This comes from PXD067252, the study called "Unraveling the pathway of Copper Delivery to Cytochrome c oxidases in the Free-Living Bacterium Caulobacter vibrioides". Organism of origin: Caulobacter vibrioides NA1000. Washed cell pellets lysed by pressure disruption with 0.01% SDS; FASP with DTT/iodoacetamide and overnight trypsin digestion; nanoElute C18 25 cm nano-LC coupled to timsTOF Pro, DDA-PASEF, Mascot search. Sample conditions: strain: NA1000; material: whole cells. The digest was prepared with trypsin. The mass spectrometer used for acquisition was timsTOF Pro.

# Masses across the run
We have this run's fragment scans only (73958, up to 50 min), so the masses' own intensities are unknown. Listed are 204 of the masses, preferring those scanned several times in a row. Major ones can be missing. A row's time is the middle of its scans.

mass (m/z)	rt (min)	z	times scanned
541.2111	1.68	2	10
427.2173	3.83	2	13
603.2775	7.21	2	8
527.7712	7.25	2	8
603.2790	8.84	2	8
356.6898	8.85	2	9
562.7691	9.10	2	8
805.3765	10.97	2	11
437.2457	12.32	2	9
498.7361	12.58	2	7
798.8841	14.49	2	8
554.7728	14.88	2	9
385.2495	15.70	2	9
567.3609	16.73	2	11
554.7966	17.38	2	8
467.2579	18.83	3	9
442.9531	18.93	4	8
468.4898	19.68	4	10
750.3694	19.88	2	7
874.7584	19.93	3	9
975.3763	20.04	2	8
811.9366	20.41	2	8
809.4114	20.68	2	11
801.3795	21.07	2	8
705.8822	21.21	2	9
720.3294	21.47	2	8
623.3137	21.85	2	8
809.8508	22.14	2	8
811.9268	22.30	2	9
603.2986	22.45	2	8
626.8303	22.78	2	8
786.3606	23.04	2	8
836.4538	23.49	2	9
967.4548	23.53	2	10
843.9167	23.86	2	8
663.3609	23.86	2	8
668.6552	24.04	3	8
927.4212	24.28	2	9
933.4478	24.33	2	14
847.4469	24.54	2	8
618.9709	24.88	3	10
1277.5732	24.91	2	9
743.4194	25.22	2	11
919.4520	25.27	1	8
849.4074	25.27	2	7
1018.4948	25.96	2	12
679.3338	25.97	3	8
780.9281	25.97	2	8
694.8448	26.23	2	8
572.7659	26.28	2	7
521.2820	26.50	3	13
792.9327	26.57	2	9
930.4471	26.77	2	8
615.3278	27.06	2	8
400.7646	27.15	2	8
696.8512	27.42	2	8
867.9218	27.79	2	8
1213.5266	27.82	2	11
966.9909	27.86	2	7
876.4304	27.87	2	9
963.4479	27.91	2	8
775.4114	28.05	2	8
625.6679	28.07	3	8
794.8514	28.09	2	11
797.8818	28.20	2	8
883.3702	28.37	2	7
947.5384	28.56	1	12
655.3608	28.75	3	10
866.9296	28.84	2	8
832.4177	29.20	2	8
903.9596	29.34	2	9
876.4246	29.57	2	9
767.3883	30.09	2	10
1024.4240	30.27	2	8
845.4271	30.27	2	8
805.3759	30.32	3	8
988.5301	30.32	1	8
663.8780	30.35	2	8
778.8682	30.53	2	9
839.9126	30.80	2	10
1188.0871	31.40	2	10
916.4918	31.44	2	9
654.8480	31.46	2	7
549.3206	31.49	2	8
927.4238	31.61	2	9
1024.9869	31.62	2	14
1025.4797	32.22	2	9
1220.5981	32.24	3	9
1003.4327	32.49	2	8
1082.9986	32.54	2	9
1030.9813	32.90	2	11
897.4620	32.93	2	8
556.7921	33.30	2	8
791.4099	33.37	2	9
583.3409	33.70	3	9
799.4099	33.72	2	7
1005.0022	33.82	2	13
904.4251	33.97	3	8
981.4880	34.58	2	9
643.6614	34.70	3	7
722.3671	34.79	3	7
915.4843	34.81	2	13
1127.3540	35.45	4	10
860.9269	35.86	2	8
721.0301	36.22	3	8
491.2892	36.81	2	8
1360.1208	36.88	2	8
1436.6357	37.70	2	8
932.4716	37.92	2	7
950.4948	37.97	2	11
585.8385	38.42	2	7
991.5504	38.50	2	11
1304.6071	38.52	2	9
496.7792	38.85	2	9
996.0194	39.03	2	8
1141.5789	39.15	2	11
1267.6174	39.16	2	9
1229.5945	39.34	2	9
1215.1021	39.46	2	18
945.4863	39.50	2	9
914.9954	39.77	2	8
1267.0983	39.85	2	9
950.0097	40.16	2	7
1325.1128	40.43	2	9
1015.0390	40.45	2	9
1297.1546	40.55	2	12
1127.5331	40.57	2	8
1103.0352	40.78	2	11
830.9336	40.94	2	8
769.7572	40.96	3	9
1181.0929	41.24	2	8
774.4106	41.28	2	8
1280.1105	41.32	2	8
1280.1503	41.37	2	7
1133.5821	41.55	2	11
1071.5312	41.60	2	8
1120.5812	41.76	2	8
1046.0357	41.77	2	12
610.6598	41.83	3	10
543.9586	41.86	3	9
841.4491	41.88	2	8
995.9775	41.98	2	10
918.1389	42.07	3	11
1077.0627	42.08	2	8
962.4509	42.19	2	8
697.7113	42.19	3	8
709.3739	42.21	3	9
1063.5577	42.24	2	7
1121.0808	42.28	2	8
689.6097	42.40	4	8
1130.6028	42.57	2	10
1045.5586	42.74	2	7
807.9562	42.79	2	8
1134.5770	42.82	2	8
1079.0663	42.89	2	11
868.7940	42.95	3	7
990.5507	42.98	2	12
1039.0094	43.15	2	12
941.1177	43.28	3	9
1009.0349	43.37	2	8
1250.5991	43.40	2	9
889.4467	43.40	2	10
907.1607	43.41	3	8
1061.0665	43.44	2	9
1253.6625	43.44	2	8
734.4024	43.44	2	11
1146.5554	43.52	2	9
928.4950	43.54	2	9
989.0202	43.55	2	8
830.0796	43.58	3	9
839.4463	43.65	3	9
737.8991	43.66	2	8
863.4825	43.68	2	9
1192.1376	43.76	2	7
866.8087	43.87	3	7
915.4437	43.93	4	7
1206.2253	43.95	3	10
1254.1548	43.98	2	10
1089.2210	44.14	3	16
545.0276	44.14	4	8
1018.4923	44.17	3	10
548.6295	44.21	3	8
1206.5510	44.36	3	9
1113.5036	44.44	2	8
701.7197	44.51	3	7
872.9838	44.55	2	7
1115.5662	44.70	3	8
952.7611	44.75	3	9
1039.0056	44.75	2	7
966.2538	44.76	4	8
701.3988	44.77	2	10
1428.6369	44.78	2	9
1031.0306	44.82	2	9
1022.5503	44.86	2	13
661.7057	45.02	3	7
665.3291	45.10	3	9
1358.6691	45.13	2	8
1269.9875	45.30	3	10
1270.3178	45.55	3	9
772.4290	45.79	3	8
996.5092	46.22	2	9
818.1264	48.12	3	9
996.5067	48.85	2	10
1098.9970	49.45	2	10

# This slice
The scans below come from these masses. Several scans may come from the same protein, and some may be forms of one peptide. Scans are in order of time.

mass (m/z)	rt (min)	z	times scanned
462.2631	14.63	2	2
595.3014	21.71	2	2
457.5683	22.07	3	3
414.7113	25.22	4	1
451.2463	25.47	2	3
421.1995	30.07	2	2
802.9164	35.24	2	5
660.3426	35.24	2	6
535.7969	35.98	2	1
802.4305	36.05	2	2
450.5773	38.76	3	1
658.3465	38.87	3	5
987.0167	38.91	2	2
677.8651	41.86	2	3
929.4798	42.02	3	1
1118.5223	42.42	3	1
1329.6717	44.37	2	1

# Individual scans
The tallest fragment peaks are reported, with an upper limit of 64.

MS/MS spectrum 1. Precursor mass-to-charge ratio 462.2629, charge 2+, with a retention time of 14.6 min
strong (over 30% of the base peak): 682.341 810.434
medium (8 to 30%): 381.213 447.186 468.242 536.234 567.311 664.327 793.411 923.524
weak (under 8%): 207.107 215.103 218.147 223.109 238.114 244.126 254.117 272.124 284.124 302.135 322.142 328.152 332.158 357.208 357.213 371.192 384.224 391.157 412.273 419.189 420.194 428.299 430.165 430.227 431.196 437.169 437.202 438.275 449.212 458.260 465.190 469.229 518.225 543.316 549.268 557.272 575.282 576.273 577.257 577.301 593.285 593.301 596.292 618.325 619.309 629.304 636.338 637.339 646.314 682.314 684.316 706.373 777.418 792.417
Ions assigned: 218.147 = y2 +AK; 381.213 = y3 +Y; 468.242 = y4 +S; 567.311 = y5 +V; 682.341 = y6 +D; 810.434 = y7 +K; 357.213 = b3 +IKD; 543.316 = b5 +VS; 706.373 = b6 +Y; 777.418 = b7 +A; 664.327 = y6-H2O; 792.417 = y7-H2O; 793.411 = y7-NH3; 438.275 = b4-H2O; 923.524 = p; 215.103 = internal-DV; 284.124 = internal-DVS-H2O; 302.135 = internal-DVS; 322.142 = internal-SYA; 430.227 = internal-KDVS
Match: IKDVSYAK
Chance of being right: 99%
From: Acetyl-coenzyme A synthetase (acsA, Q9A2I0)

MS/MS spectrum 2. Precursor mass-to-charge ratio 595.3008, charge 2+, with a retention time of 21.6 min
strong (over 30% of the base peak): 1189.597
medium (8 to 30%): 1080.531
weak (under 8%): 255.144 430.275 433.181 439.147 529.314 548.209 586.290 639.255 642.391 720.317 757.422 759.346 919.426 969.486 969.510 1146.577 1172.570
Ions assigned: 529.314 = y5; 642.391 = y6 +L; 757.422 = y7 +D; 969.510 = y9 +PD; 433.181 = b4; 548.209 = b5 +D; 255.144 = y2-NH3; 586.290 = p-H2O++; 1189.597 = p
Match: HT(-18.01)PDDLSVAPR
Chance of being right: 35%
From: Metal-dependent hydrolase (CCNA_01406, A0A0H3C6G1), if the peptide is right

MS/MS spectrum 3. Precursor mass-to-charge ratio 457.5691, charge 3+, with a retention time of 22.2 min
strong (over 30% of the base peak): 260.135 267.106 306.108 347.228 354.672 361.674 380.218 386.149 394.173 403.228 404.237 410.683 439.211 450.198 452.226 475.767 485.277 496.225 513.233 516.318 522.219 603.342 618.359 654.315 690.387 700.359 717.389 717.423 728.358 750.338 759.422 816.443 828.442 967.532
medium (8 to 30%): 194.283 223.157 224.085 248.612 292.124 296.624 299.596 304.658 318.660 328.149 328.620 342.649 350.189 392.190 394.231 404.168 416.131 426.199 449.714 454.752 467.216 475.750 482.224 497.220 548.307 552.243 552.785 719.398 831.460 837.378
Ions assigned: 403.228 = y3 +IDR; 516.318 = y4 +L; 603.342 = y5 +S; 717.389 = y6 +N; 967.532 = y8 +HL; 267.106 = b2 +EH; 404.168 = b3 +H; 654.315 = b5 +HL; 700.359 = y6-NH3; 350.189 = y6-H2O++; 475.750 = y8-NH3++; 750.338 = b6-H2O; 837.378 = b7-H2O; 452.226 = internal-HLNS
Match: EHHHLNSLIDR
Chance of being right: 99%
From: Metal-dependent hydrolase (CCNA_01406, A0A0H3C6G1)

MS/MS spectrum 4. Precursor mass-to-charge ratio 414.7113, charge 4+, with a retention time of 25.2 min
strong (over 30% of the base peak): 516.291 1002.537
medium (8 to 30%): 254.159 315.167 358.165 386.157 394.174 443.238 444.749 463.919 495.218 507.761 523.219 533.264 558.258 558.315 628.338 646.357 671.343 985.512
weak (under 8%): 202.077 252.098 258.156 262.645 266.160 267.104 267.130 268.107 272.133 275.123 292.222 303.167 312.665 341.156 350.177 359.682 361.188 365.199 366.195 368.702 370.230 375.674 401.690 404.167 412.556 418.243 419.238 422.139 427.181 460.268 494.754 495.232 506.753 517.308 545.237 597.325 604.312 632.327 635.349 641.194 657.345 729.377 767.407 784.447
Compared with scan 3, the neutral mass is about 285.13 Da heavier. The peaks in common include scan 3's b2 and b3. Shifted by that mass: scan 3's y6 to 1002.537 (y8 here).
Ions assigned: 460.268 = y3 +RER; 444.749 = y7++; 1002.537 = y8 +N; 558.315 = y9++ +L; 463.919 = y11+++ +HH; 267.104 = b2 +EH; 404.167 = b3 +H; 361.188 = b9+++; 443.238 = y3-NH3; 558.258 = y4-NH3; 671.343 = y5-NH3; 985.512 = y8-NH3; 386.157 = b3-H2O; 523.219 = b4-H2O; 375.674 = b6-H2O++; 315.167 = internal-LNS
Match: EHHHLNSLIDRER
Chance of being right: 90%
From: Metal-dependent hydrolase (CCNA_01406, A0A0H3C6G1)

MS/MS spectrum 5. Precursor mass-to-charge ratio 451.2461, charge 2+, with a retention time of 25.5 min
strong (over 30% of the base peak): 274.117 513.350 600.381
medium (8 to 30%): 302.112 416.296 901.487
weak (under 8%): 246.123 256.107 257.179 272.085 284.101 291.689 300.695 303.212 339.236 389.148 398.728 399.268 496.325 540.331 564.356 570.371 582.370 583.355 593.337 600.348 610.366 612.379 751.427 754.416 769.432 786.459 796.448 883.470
Ions assigned: 303.212 = y2 +KR; 416.296 = y3 +L; 513.350 = y4 +P; 257.179 = y4++; 600.381 = y5 +S; 300.695 = y5++; 786.459 = y6 +W; 302.112 = b2 +DW; 389.148 = b3 +S; 399.268 = y3-NH3; 496.325 = y4-NH3; 582.370 = y5-H2O; 583.355 = y5-NH3; 291.689 = y5-H2O++; 769.432 = y6-NH3; 284.101 = b2-H2O; 274.117 = a2; 901.487 = p; 339.236 = internal-PLK
Match: DWSPLKR
Chance of being right: 99%
From: Metal-dependent hydrolase (CCNA_01406, A0A0H3C6G1)

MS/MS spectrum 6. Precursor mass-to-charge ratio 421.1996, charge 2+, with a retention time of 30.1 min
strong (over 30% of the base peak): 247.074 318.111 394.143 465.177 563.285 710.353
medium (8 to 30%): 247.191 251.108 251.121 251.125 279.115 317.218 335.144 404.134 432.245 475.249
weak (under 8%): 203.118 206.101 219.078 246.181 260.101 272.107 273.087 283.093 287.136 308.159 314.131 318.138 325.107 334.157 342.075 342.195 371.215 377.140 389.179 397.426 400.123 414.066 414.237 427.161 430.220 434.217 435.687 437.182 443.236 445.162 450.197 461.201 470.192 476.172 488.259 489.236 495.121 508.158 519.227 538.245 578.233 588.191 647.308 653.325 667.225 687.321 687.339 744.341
Ions assigned: 246.181 = y2 +VK; 317.218 = y3 +A; 432.245 = y4 +D; 563.285 = y5 +M; 710.353 = y6 +F; 279.115 = b2 +MF; 414.237 = y4-H2O; 251.121 = a2; 318.111 = internal-MDA; 394.143 = internal-FMD; 465.177 = internal-FMDA
Match: MFMDAVK
Chance of being right: 99%
From: Metal-dependent hydrolase (CCNA_01406, A0A0H3C6G1)

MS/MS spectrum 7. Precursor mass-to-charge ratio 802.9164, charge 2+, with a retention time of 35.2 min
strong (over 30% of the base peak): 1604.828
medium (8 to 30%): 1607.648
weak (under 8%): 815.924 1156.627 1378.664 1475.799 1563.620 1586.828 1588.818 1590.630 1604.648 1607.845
Ions assigned: 1156.627 = y10; 1475.799 = y12 +RY; 1604.828 = p
Match: ERYPVAEIEETIR
Chance of being right: 60%
From: Metal-dependent hydrolase (CCNA_01406, A0A0H3C6G1), if the peptide is right

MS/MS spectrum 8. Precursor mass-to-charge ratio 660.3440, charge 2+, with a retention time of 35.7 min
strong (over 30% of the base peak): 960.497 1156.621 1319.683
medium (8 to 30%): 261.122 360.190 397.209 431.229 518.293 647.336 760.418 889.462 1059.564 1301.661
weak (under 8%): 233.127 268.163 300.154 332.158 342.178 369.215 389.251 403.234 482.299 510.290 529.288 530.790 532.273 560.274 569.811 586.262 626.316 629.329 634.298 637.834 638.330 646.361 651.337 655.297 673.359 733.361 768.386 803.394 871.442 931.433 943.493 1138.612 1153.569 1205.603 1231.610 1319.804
Ions assigned: 389.251 = y3 +TIR; 518.293 = y4 +E; 647.336 = y5 +E; 760.418 = y6 +I; 889.462 = y7 +E; 960.497 = y8 +A; 1059.564 = y9 +V; 1156.621 = y10 +P; 261.122 = b2 +YP; 360.190 = b3 +V; 431.229 = b4 +A; 560.274 = b5 +E; 673.359 = b6 +I; 931.433 = b8 +EE; 629.329 = y5-H2O; 871.442 = y7-H2O; 1138.612 = y10-H2O; 569.811 = y10-H2O++; 342.178 = b3-H2O; 233.127 = a2; 403.234 = a4; 532.273 = a5; 651.337 = p-H2O++; 1319.683 = p; 268.163 = internal-PVA; 300.154 = internal-VAE; 397.209 = internal-PVAE; 510.290 = internal-PVAEI
Match: YPVAEIEETIR
Chance of being right: 99%
From: Metal-dependent hydrolase (CCNA_01406, A0A0H3C6G1)

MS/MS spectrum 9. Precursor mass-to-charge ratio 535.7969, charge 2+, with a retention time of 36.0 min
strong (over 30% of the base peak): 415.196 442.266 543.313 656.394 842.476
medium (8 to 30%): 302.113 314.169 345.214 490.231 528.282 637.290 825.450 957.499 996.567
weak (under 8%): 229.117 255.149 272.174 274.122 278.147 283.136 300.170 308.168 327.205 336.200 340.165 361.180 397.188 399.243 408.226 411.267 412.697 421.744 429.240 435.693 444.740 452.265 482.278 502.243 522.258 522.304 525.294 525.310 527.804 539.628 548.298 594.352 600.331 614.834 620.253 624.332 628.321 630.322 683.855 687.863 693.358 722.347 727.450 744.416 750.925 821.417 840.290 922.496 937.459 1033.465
Ions assigned: 345.214 = y3 +PTK; 442.266 = y4 +P; 543.313 = y5 +T; 656.394 = y6 +I; 842.476 = y7 +W; 421.744 = y7++; 957.499 = y8 +D; 229.117 = b2 +LD; 415.196 = b3 +W; 528.282 = b4 +I; 327.205 = y3-H2O; 525.310 = y5-H2O; 825.450 = y7-NH3; 397.188 = b3-H2O; 272.174 = internal-WI-CO; 300.170 = internal-WI; 302.113 = internal-DW
Match: LDWITPPTK
Chance of being right: 99%
From: Acetyl-coenzyme A synthetase (acsA, Q9A2I0)
Likely co-fragmented peptide: VHVLTHGLHYASSVFEGER (4+), giving 336.200 = b3; 361.180 = y3; 637.290 = y5; 744.416 = b7

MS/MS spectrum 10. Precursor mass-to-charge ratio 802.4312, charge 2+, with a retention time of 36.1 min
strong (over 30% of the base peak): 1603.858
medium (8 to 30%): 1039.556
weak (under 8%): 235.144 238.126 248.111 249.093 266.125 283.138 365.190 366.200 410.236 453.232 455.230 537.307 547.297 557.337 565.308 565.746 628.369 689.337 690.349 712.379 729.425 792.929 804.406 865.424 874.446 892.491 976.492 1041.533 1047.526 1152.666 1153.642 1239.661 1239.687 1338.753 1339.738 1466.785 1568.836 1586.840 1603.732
Ions assigned: 557.337 = y5; 628.369 = y6 +A; 729.425 = y7 +T; 892.491 = y8 +Y; 1039.556 = y9 +F; 1239.661 = y11 +SI; 1338.753 = y12 +V; 1466.785 = y13 +Q; 266.125 = b2 +HQ; 365.190 = b3 +V; 565.308 = b5 +SI; 712.379 = b6 +F; 976.492 = b8 +YT; 1047.526 = b9 +A; 248.111 = b2-H2O; 547.297 = b5-H2O; 238.126 = a2; 1603.858 = p
Match: HQVSIFYTAPTALR
Chance of being right: 99%
From: Acetyl-coenzyme A synthetase (acsA, Q9A2I0)

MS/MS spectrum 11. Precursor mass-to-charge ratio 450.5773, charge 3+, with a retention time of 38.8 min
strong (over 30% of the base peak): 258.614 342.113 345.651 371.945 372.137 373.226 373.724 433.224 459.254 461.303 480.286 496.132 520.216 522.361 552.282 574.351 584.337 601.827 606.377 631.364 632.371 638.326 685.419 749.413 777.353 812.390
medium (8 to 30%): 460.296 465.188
Ions assigned: 373.226 = y6++; 459.254 = y8++ +GD; 552.282 = y9++ +W; 601.827 = y10++ +V; 433.224 = b3 +FVW; 574.351 = y4-NH3; 631.364 = y5-NH3
Match: FVWGDPGIFRR
Chance of being right: 90%
From: Metal-dependent hydrolase (CCNA_01406, A0A0H3C6G1)

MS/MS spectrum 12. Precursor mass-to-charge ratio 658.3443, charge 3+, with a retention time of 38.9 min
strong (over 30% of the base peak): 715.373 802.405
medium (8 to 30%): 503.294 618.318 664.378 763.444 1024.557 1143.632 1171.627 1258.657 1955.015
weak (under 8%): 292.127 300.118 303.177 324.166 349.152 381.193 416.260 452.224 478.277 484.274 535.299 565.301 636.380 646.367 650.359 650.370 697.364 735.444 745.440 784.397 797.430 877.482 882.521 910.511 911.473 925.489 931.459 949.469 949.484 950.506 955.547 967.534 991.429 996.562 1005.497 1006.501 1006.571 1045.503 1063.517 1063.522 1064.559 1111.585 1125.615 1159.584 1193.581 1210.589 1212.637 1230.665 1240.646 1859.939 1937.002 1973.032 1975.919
Ions assigned: 303.177 = y3 +AGR; 416.260 = y4 +I; 503.294 = y5 +S; 618.318 = y6 +D; 715.373 = y7 +P; 802.405 = y8 +S; 949.469 = y9 +F; 1006.501 = y10 +G; 1063.517 = y11 +G; 1210.589 = y12 +F; 1859.939 = y19; 478.277 = b5; 664.378 = b7 +SV; 763.444 = b8 +V; 910.511 = b9 +F; 967.534 = b10 +G; 484.274 = b10++; 1024.557 = b11 +G; 1171.627 = b12 +F; 1258.657 = b13 +S; 697.364 = y7-H2O; 784.397 = y8-H2O; 931.459 = y9-H2O; 1045.503 = y11-H2O; 646.367 = b7-H2O; 745.440 = b8-H2O; 1240.646 = b13-H2O; 636.380 = a7; 882.521 = a9; 996.562 = a11; 1143.632 = a12; 1230.665 = a13; 1973.032 = p; 292.127 = internal-GFS; 300.118 = internal-SPD; 324.166 = internal-VHS; 349.152 = internal-GGFS
Match: IGAVHSVVFGGFSPDSIAGR
Chance of being right: 99%
From: Acetyl-coenzyme A synthetase (acsA, Q9A2I0)

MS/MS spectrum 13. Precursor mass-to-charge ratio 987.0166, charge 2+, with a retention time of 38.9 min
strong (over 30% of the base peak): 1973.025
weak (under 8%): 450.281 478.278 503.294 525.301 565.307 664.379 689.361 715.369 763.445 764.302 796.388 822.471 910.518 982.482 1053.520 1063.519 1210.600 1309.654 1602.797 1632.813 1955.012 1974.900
Same neutral mass as scan 12, in a different charge state and at about the same time. The peaks in common include that scan's b5, b7, b8, b9, y5, y7 and y11.
Ions assigned: 503.294 = y5; 715.369 = y7 +PD; 1063.519 = y11; 1309.654 = y13 +VF; 1632.813 = y16 +HSV; 478.278 = b5; 565.307 = b6 +S; 664.379 = b7 +V; 763.445 = b8 +V; 910.518 = b9 +F; 450.281 = a5; 1973.025 = p
Match: IGAVHSVVFGGFSPDSIAGR
Chance of being right: 90%
From: Acetyl-coenzyme A synthetase (acsA, Q9A2I0)

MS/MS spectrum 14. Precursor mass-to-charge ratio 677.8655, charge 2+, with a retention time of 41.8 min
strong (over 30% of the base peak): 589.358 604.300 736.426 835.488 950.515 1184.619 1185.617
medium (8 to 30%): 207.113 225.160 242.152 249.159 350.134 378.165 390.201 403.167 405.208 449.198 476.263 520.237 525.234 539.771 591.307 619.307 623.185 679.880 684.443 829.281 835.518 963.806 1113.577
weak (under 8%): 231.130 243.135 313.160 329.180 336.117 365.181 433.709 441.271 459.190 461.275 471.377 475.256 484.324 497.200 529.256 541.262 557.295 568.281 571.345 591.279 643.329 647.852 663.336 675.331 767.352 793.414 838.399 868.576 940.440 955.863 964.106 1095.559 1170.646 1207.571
Ions assigned: 476.263 = y4; 589.358 = y5 +L; 736.426 = y6 +F; 835.488 = y7 +V; 950.515 = y8 +D; 1113.577 = y9 +Y; 557.295 = y9++; 1184.619 = y10 +A; 242.152 = b3 +AVA; 405.208 = b4 +Y; 520.237 = b5 +D; 619.307 = b6 +V; 231.130 = y2-NH3; 571.345 = y5-H2O; 1095.559 = y9-H2O; 243.135 = internal-LE; 350.134 = internal-AYD; 378.165 = internal-YDV; 390.201 = internal-FLE; 449.198 = internal-VAYD; 475.256 = internal-DVFL; 525.234 = internal-YDVF
Match: AVAYDVFLEVTK
Chance of being right: 99%
From: Metal-dependent hydrolase (CCNA_01406, A0A0H3C6G1)

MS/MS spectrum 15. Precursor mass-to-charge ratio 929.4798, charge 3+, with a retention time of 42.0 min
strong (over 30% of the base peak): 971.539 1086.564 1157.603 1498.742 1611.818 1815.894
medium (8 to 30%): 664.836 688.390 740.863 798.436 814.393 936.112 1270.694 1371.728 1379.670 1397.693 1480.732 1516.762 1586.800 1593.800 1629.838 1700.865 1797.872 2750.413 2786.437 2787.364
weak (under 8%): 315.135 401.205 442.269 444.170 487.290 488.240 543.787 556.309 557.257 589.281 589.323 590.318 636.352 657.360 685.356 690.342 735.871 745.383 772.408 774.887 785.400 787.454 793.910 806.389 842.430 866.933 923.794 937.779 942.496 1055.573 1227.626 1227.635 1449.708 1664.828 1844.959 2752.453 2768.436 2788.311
Ions assigned: 589.323 = y5; 688.390 = y6 +V; 787.454 = y7 +V; 971.539 = y9 +PS; 1086.564 = y10 +D; 543.787 = y10++; 1157.603 = y11 +A; 1270.694 = y12 +L; 1371.728 = y13 +T; 1844.959 = y18; 442.269 = b4; 556.309 = b5 +N; 685.356 = b6 +E; 798.436 = b7 +L; 942.496 = b9 +GS; 1055.573 = b10 +L; 1227.626 = b12 +GD; 664.836 = b13++ +T; 1516.762 = b15 +ST; 1629.838 = b16 +L; 1700.865 = b17 +A; 1815.894 = b18 +D; 1397.693 = b14-H2O; 1498.742 = b15-H2O; 1611.818 = b16-H2O; 842.430 = b17-NH3++; 1797.872 = b18-H2O; 657.360 = a6; 923.794 = p-NH3+++; 2786.437 = p; 401.205 = internal-TLAD; 444.170 = internal-AENE
Match: KIAENELGSLGDTSTLADPSVVDDLVK
Chance of being right: 99%
From: Acetyl-coenzyme A synthetase (acsA, Q9A2I0)

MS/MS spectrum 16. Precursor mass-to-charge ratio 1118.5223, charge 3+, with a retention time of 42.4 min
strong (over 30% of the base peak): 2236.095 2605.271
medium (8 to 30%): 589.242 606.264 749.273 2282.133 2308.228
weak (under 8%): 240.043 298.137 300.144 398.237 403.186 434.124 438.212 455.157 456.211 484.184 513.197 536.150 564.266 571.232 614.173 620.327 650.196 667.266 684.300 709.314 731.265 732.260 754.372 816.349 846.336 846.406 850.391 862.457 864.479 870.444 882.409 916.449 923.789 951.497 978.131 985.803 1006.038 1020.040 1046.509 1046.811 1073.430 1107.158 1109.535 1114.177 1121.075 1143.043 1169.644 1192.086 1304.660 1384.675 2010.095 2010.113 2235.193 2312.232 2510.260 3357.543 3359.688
Ions assigned: 862.457 = y9; 2282.133 = y21; 2605.271 = y24 +PPE; 403.186 = b4; 589.242 = b6 +AD; 749.273 = b7 +C(+57.02); 846.336 = b8 +P; 298.137 = b3-H2O; 456.211 = b5-H2O; 571.232 = b6-H2O; 731.265 = b7-H2O; 484.184 = internal-C(+57.02)PPE
Match: DTVSADC(+57.02)PPEPM(+15.99)NAEDPLFILYTSGSTGKPK
Chance of being right: 60%
From: Acetyl-coenzyme A synthetase (acsA, Q9A2I0), if the peptide is right

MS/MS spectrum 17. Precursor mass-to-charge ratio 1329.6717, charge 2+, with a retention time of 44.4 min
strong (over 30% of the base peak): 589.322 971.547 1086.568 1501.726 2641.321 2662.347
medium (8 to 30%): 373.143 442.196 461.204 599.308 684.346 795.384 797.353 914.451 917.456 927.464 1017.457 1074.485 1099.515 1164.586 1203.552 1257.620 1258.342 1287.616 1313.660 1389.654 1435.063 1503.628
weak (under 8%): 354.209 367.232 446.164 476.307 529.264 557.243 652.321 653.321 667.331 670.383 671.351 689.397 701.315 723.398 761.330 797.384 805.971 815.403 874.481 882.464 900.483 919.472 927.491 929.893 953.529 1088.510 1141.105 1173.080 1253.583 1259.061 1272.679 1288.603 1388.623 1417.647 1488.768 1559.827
Against scan 15, this peptide measures about 128.09 Da lighter. The peaks in common include that scan's y5, y9 and y10. Moved by the same mass: that scan's b10 to 927.491 (b9 here), b12 to 1099.515 (b11 here), b16 to 1501.726 (b15 here).
Ions assigned: 589.322 = y5; 874.481 = y8 +SVV; 971.547 = y9 +P; 1086.568 = y10 +D; 1559.827 = y15; 1173.080 = y23++; 927.491 = b9; 1099.515 = b11 +GD; 1287.616 = b13 +TS; 1501.726 = b15 +TL; 670.383 = y6-H2O; 671.351 = y6-NH3; 953.529 = y9-H2O; 914.451 = y18-NH3++; 1164.586 = y23-NH3++; 652.321 = b6-H2O; 653.321 = b6-NH3; 797.353 = b8-NH3
Match: IAENELGSLGDTSTLADPSVVDDLVK
Chance of being right: 90%
From: Acetyl-coenzyme A synthetase (acsA, Q9A2I0)

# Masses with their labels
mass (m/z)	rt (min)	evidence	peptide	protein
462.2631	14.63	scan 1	IKDVSYAK	acsA
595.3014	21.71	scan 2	HT(-18.01)PDDLSVAPR (only a guess)	Metal-dependent hydrolase (A0A0H3C6G1), if the peptide is right
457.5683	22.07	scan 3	EHHHLNSLIDR	Metal-dependent hydrolase (A0A0H3C6G1)
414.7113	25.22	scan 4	EHHHLNSLIDRER	Metal-dependent hydrolase (A0A0H3C6G1)
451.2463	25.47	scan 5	DWSPLKR	Metal-dependent hydrolase (A0A0H3C6G1)
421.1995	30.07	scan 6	MFMDAVK	Metal-dependent hydrolase (A0A0H3C6G1)
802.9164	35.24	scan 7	ERYPVAEIEETIR (uncertain)	Metal-dependent hydrolase (A0A0H3C6G1), if the peptide is right
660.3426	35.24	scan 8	YPVAEIEETIR	Metal-dependent hydrolase (A0A0H3C6G1)
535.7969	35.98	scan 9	LDWITPPTK	acsA
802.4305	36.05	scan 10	HQVSIFYTAPTALR	acsA
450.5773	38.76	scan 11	FVWGDPGIFRR	Metal-dependent hydrolase (A0A0H3C6G1)
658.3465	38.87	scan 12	IGAVHSVVFGGFSPDSIAGR	acsA
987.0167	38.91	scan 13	IGAVHSVVFGGFSPDSIAGR	acsA
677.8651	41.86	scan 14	AVAYDVFLEVTK	Metal-dependent hydrolase (A0A0H3C6G1)
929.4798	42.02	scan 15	KIAENELGSLGDTSTLADPSVVDDLVK	acsA
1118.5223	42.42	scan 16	DTVSADC(+57.02)PPEPM(+15.99)NAEDPLFILYTSGSTGKPK (uncertain)	acsA, if the peptide is right
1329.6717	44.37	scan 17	IAENELGSLGDTSTLADPSVVDDLVK	acsA

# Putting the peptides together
- Scans 1, 9, 10, 12, 13, 15 and 17: 6 peptides of Acetyl-coenzyme A synthetase (acsA, Q9A2I0). These scans cover residues 47-63, 156-175, 348-361 and 616-642 of its 647 residues. Scan 16 may belong here too.
- Scans 3, 4, 5, 6, 8, 11 and 14: 7 peptides of Metal-dependent hydrolase (CCNA_01406, A0A0H3C6G1). These scans cover residues 57-63, 90-113, 175-193 and 237-247 of its 285 residues. Scans 2 and 7 may belong here too.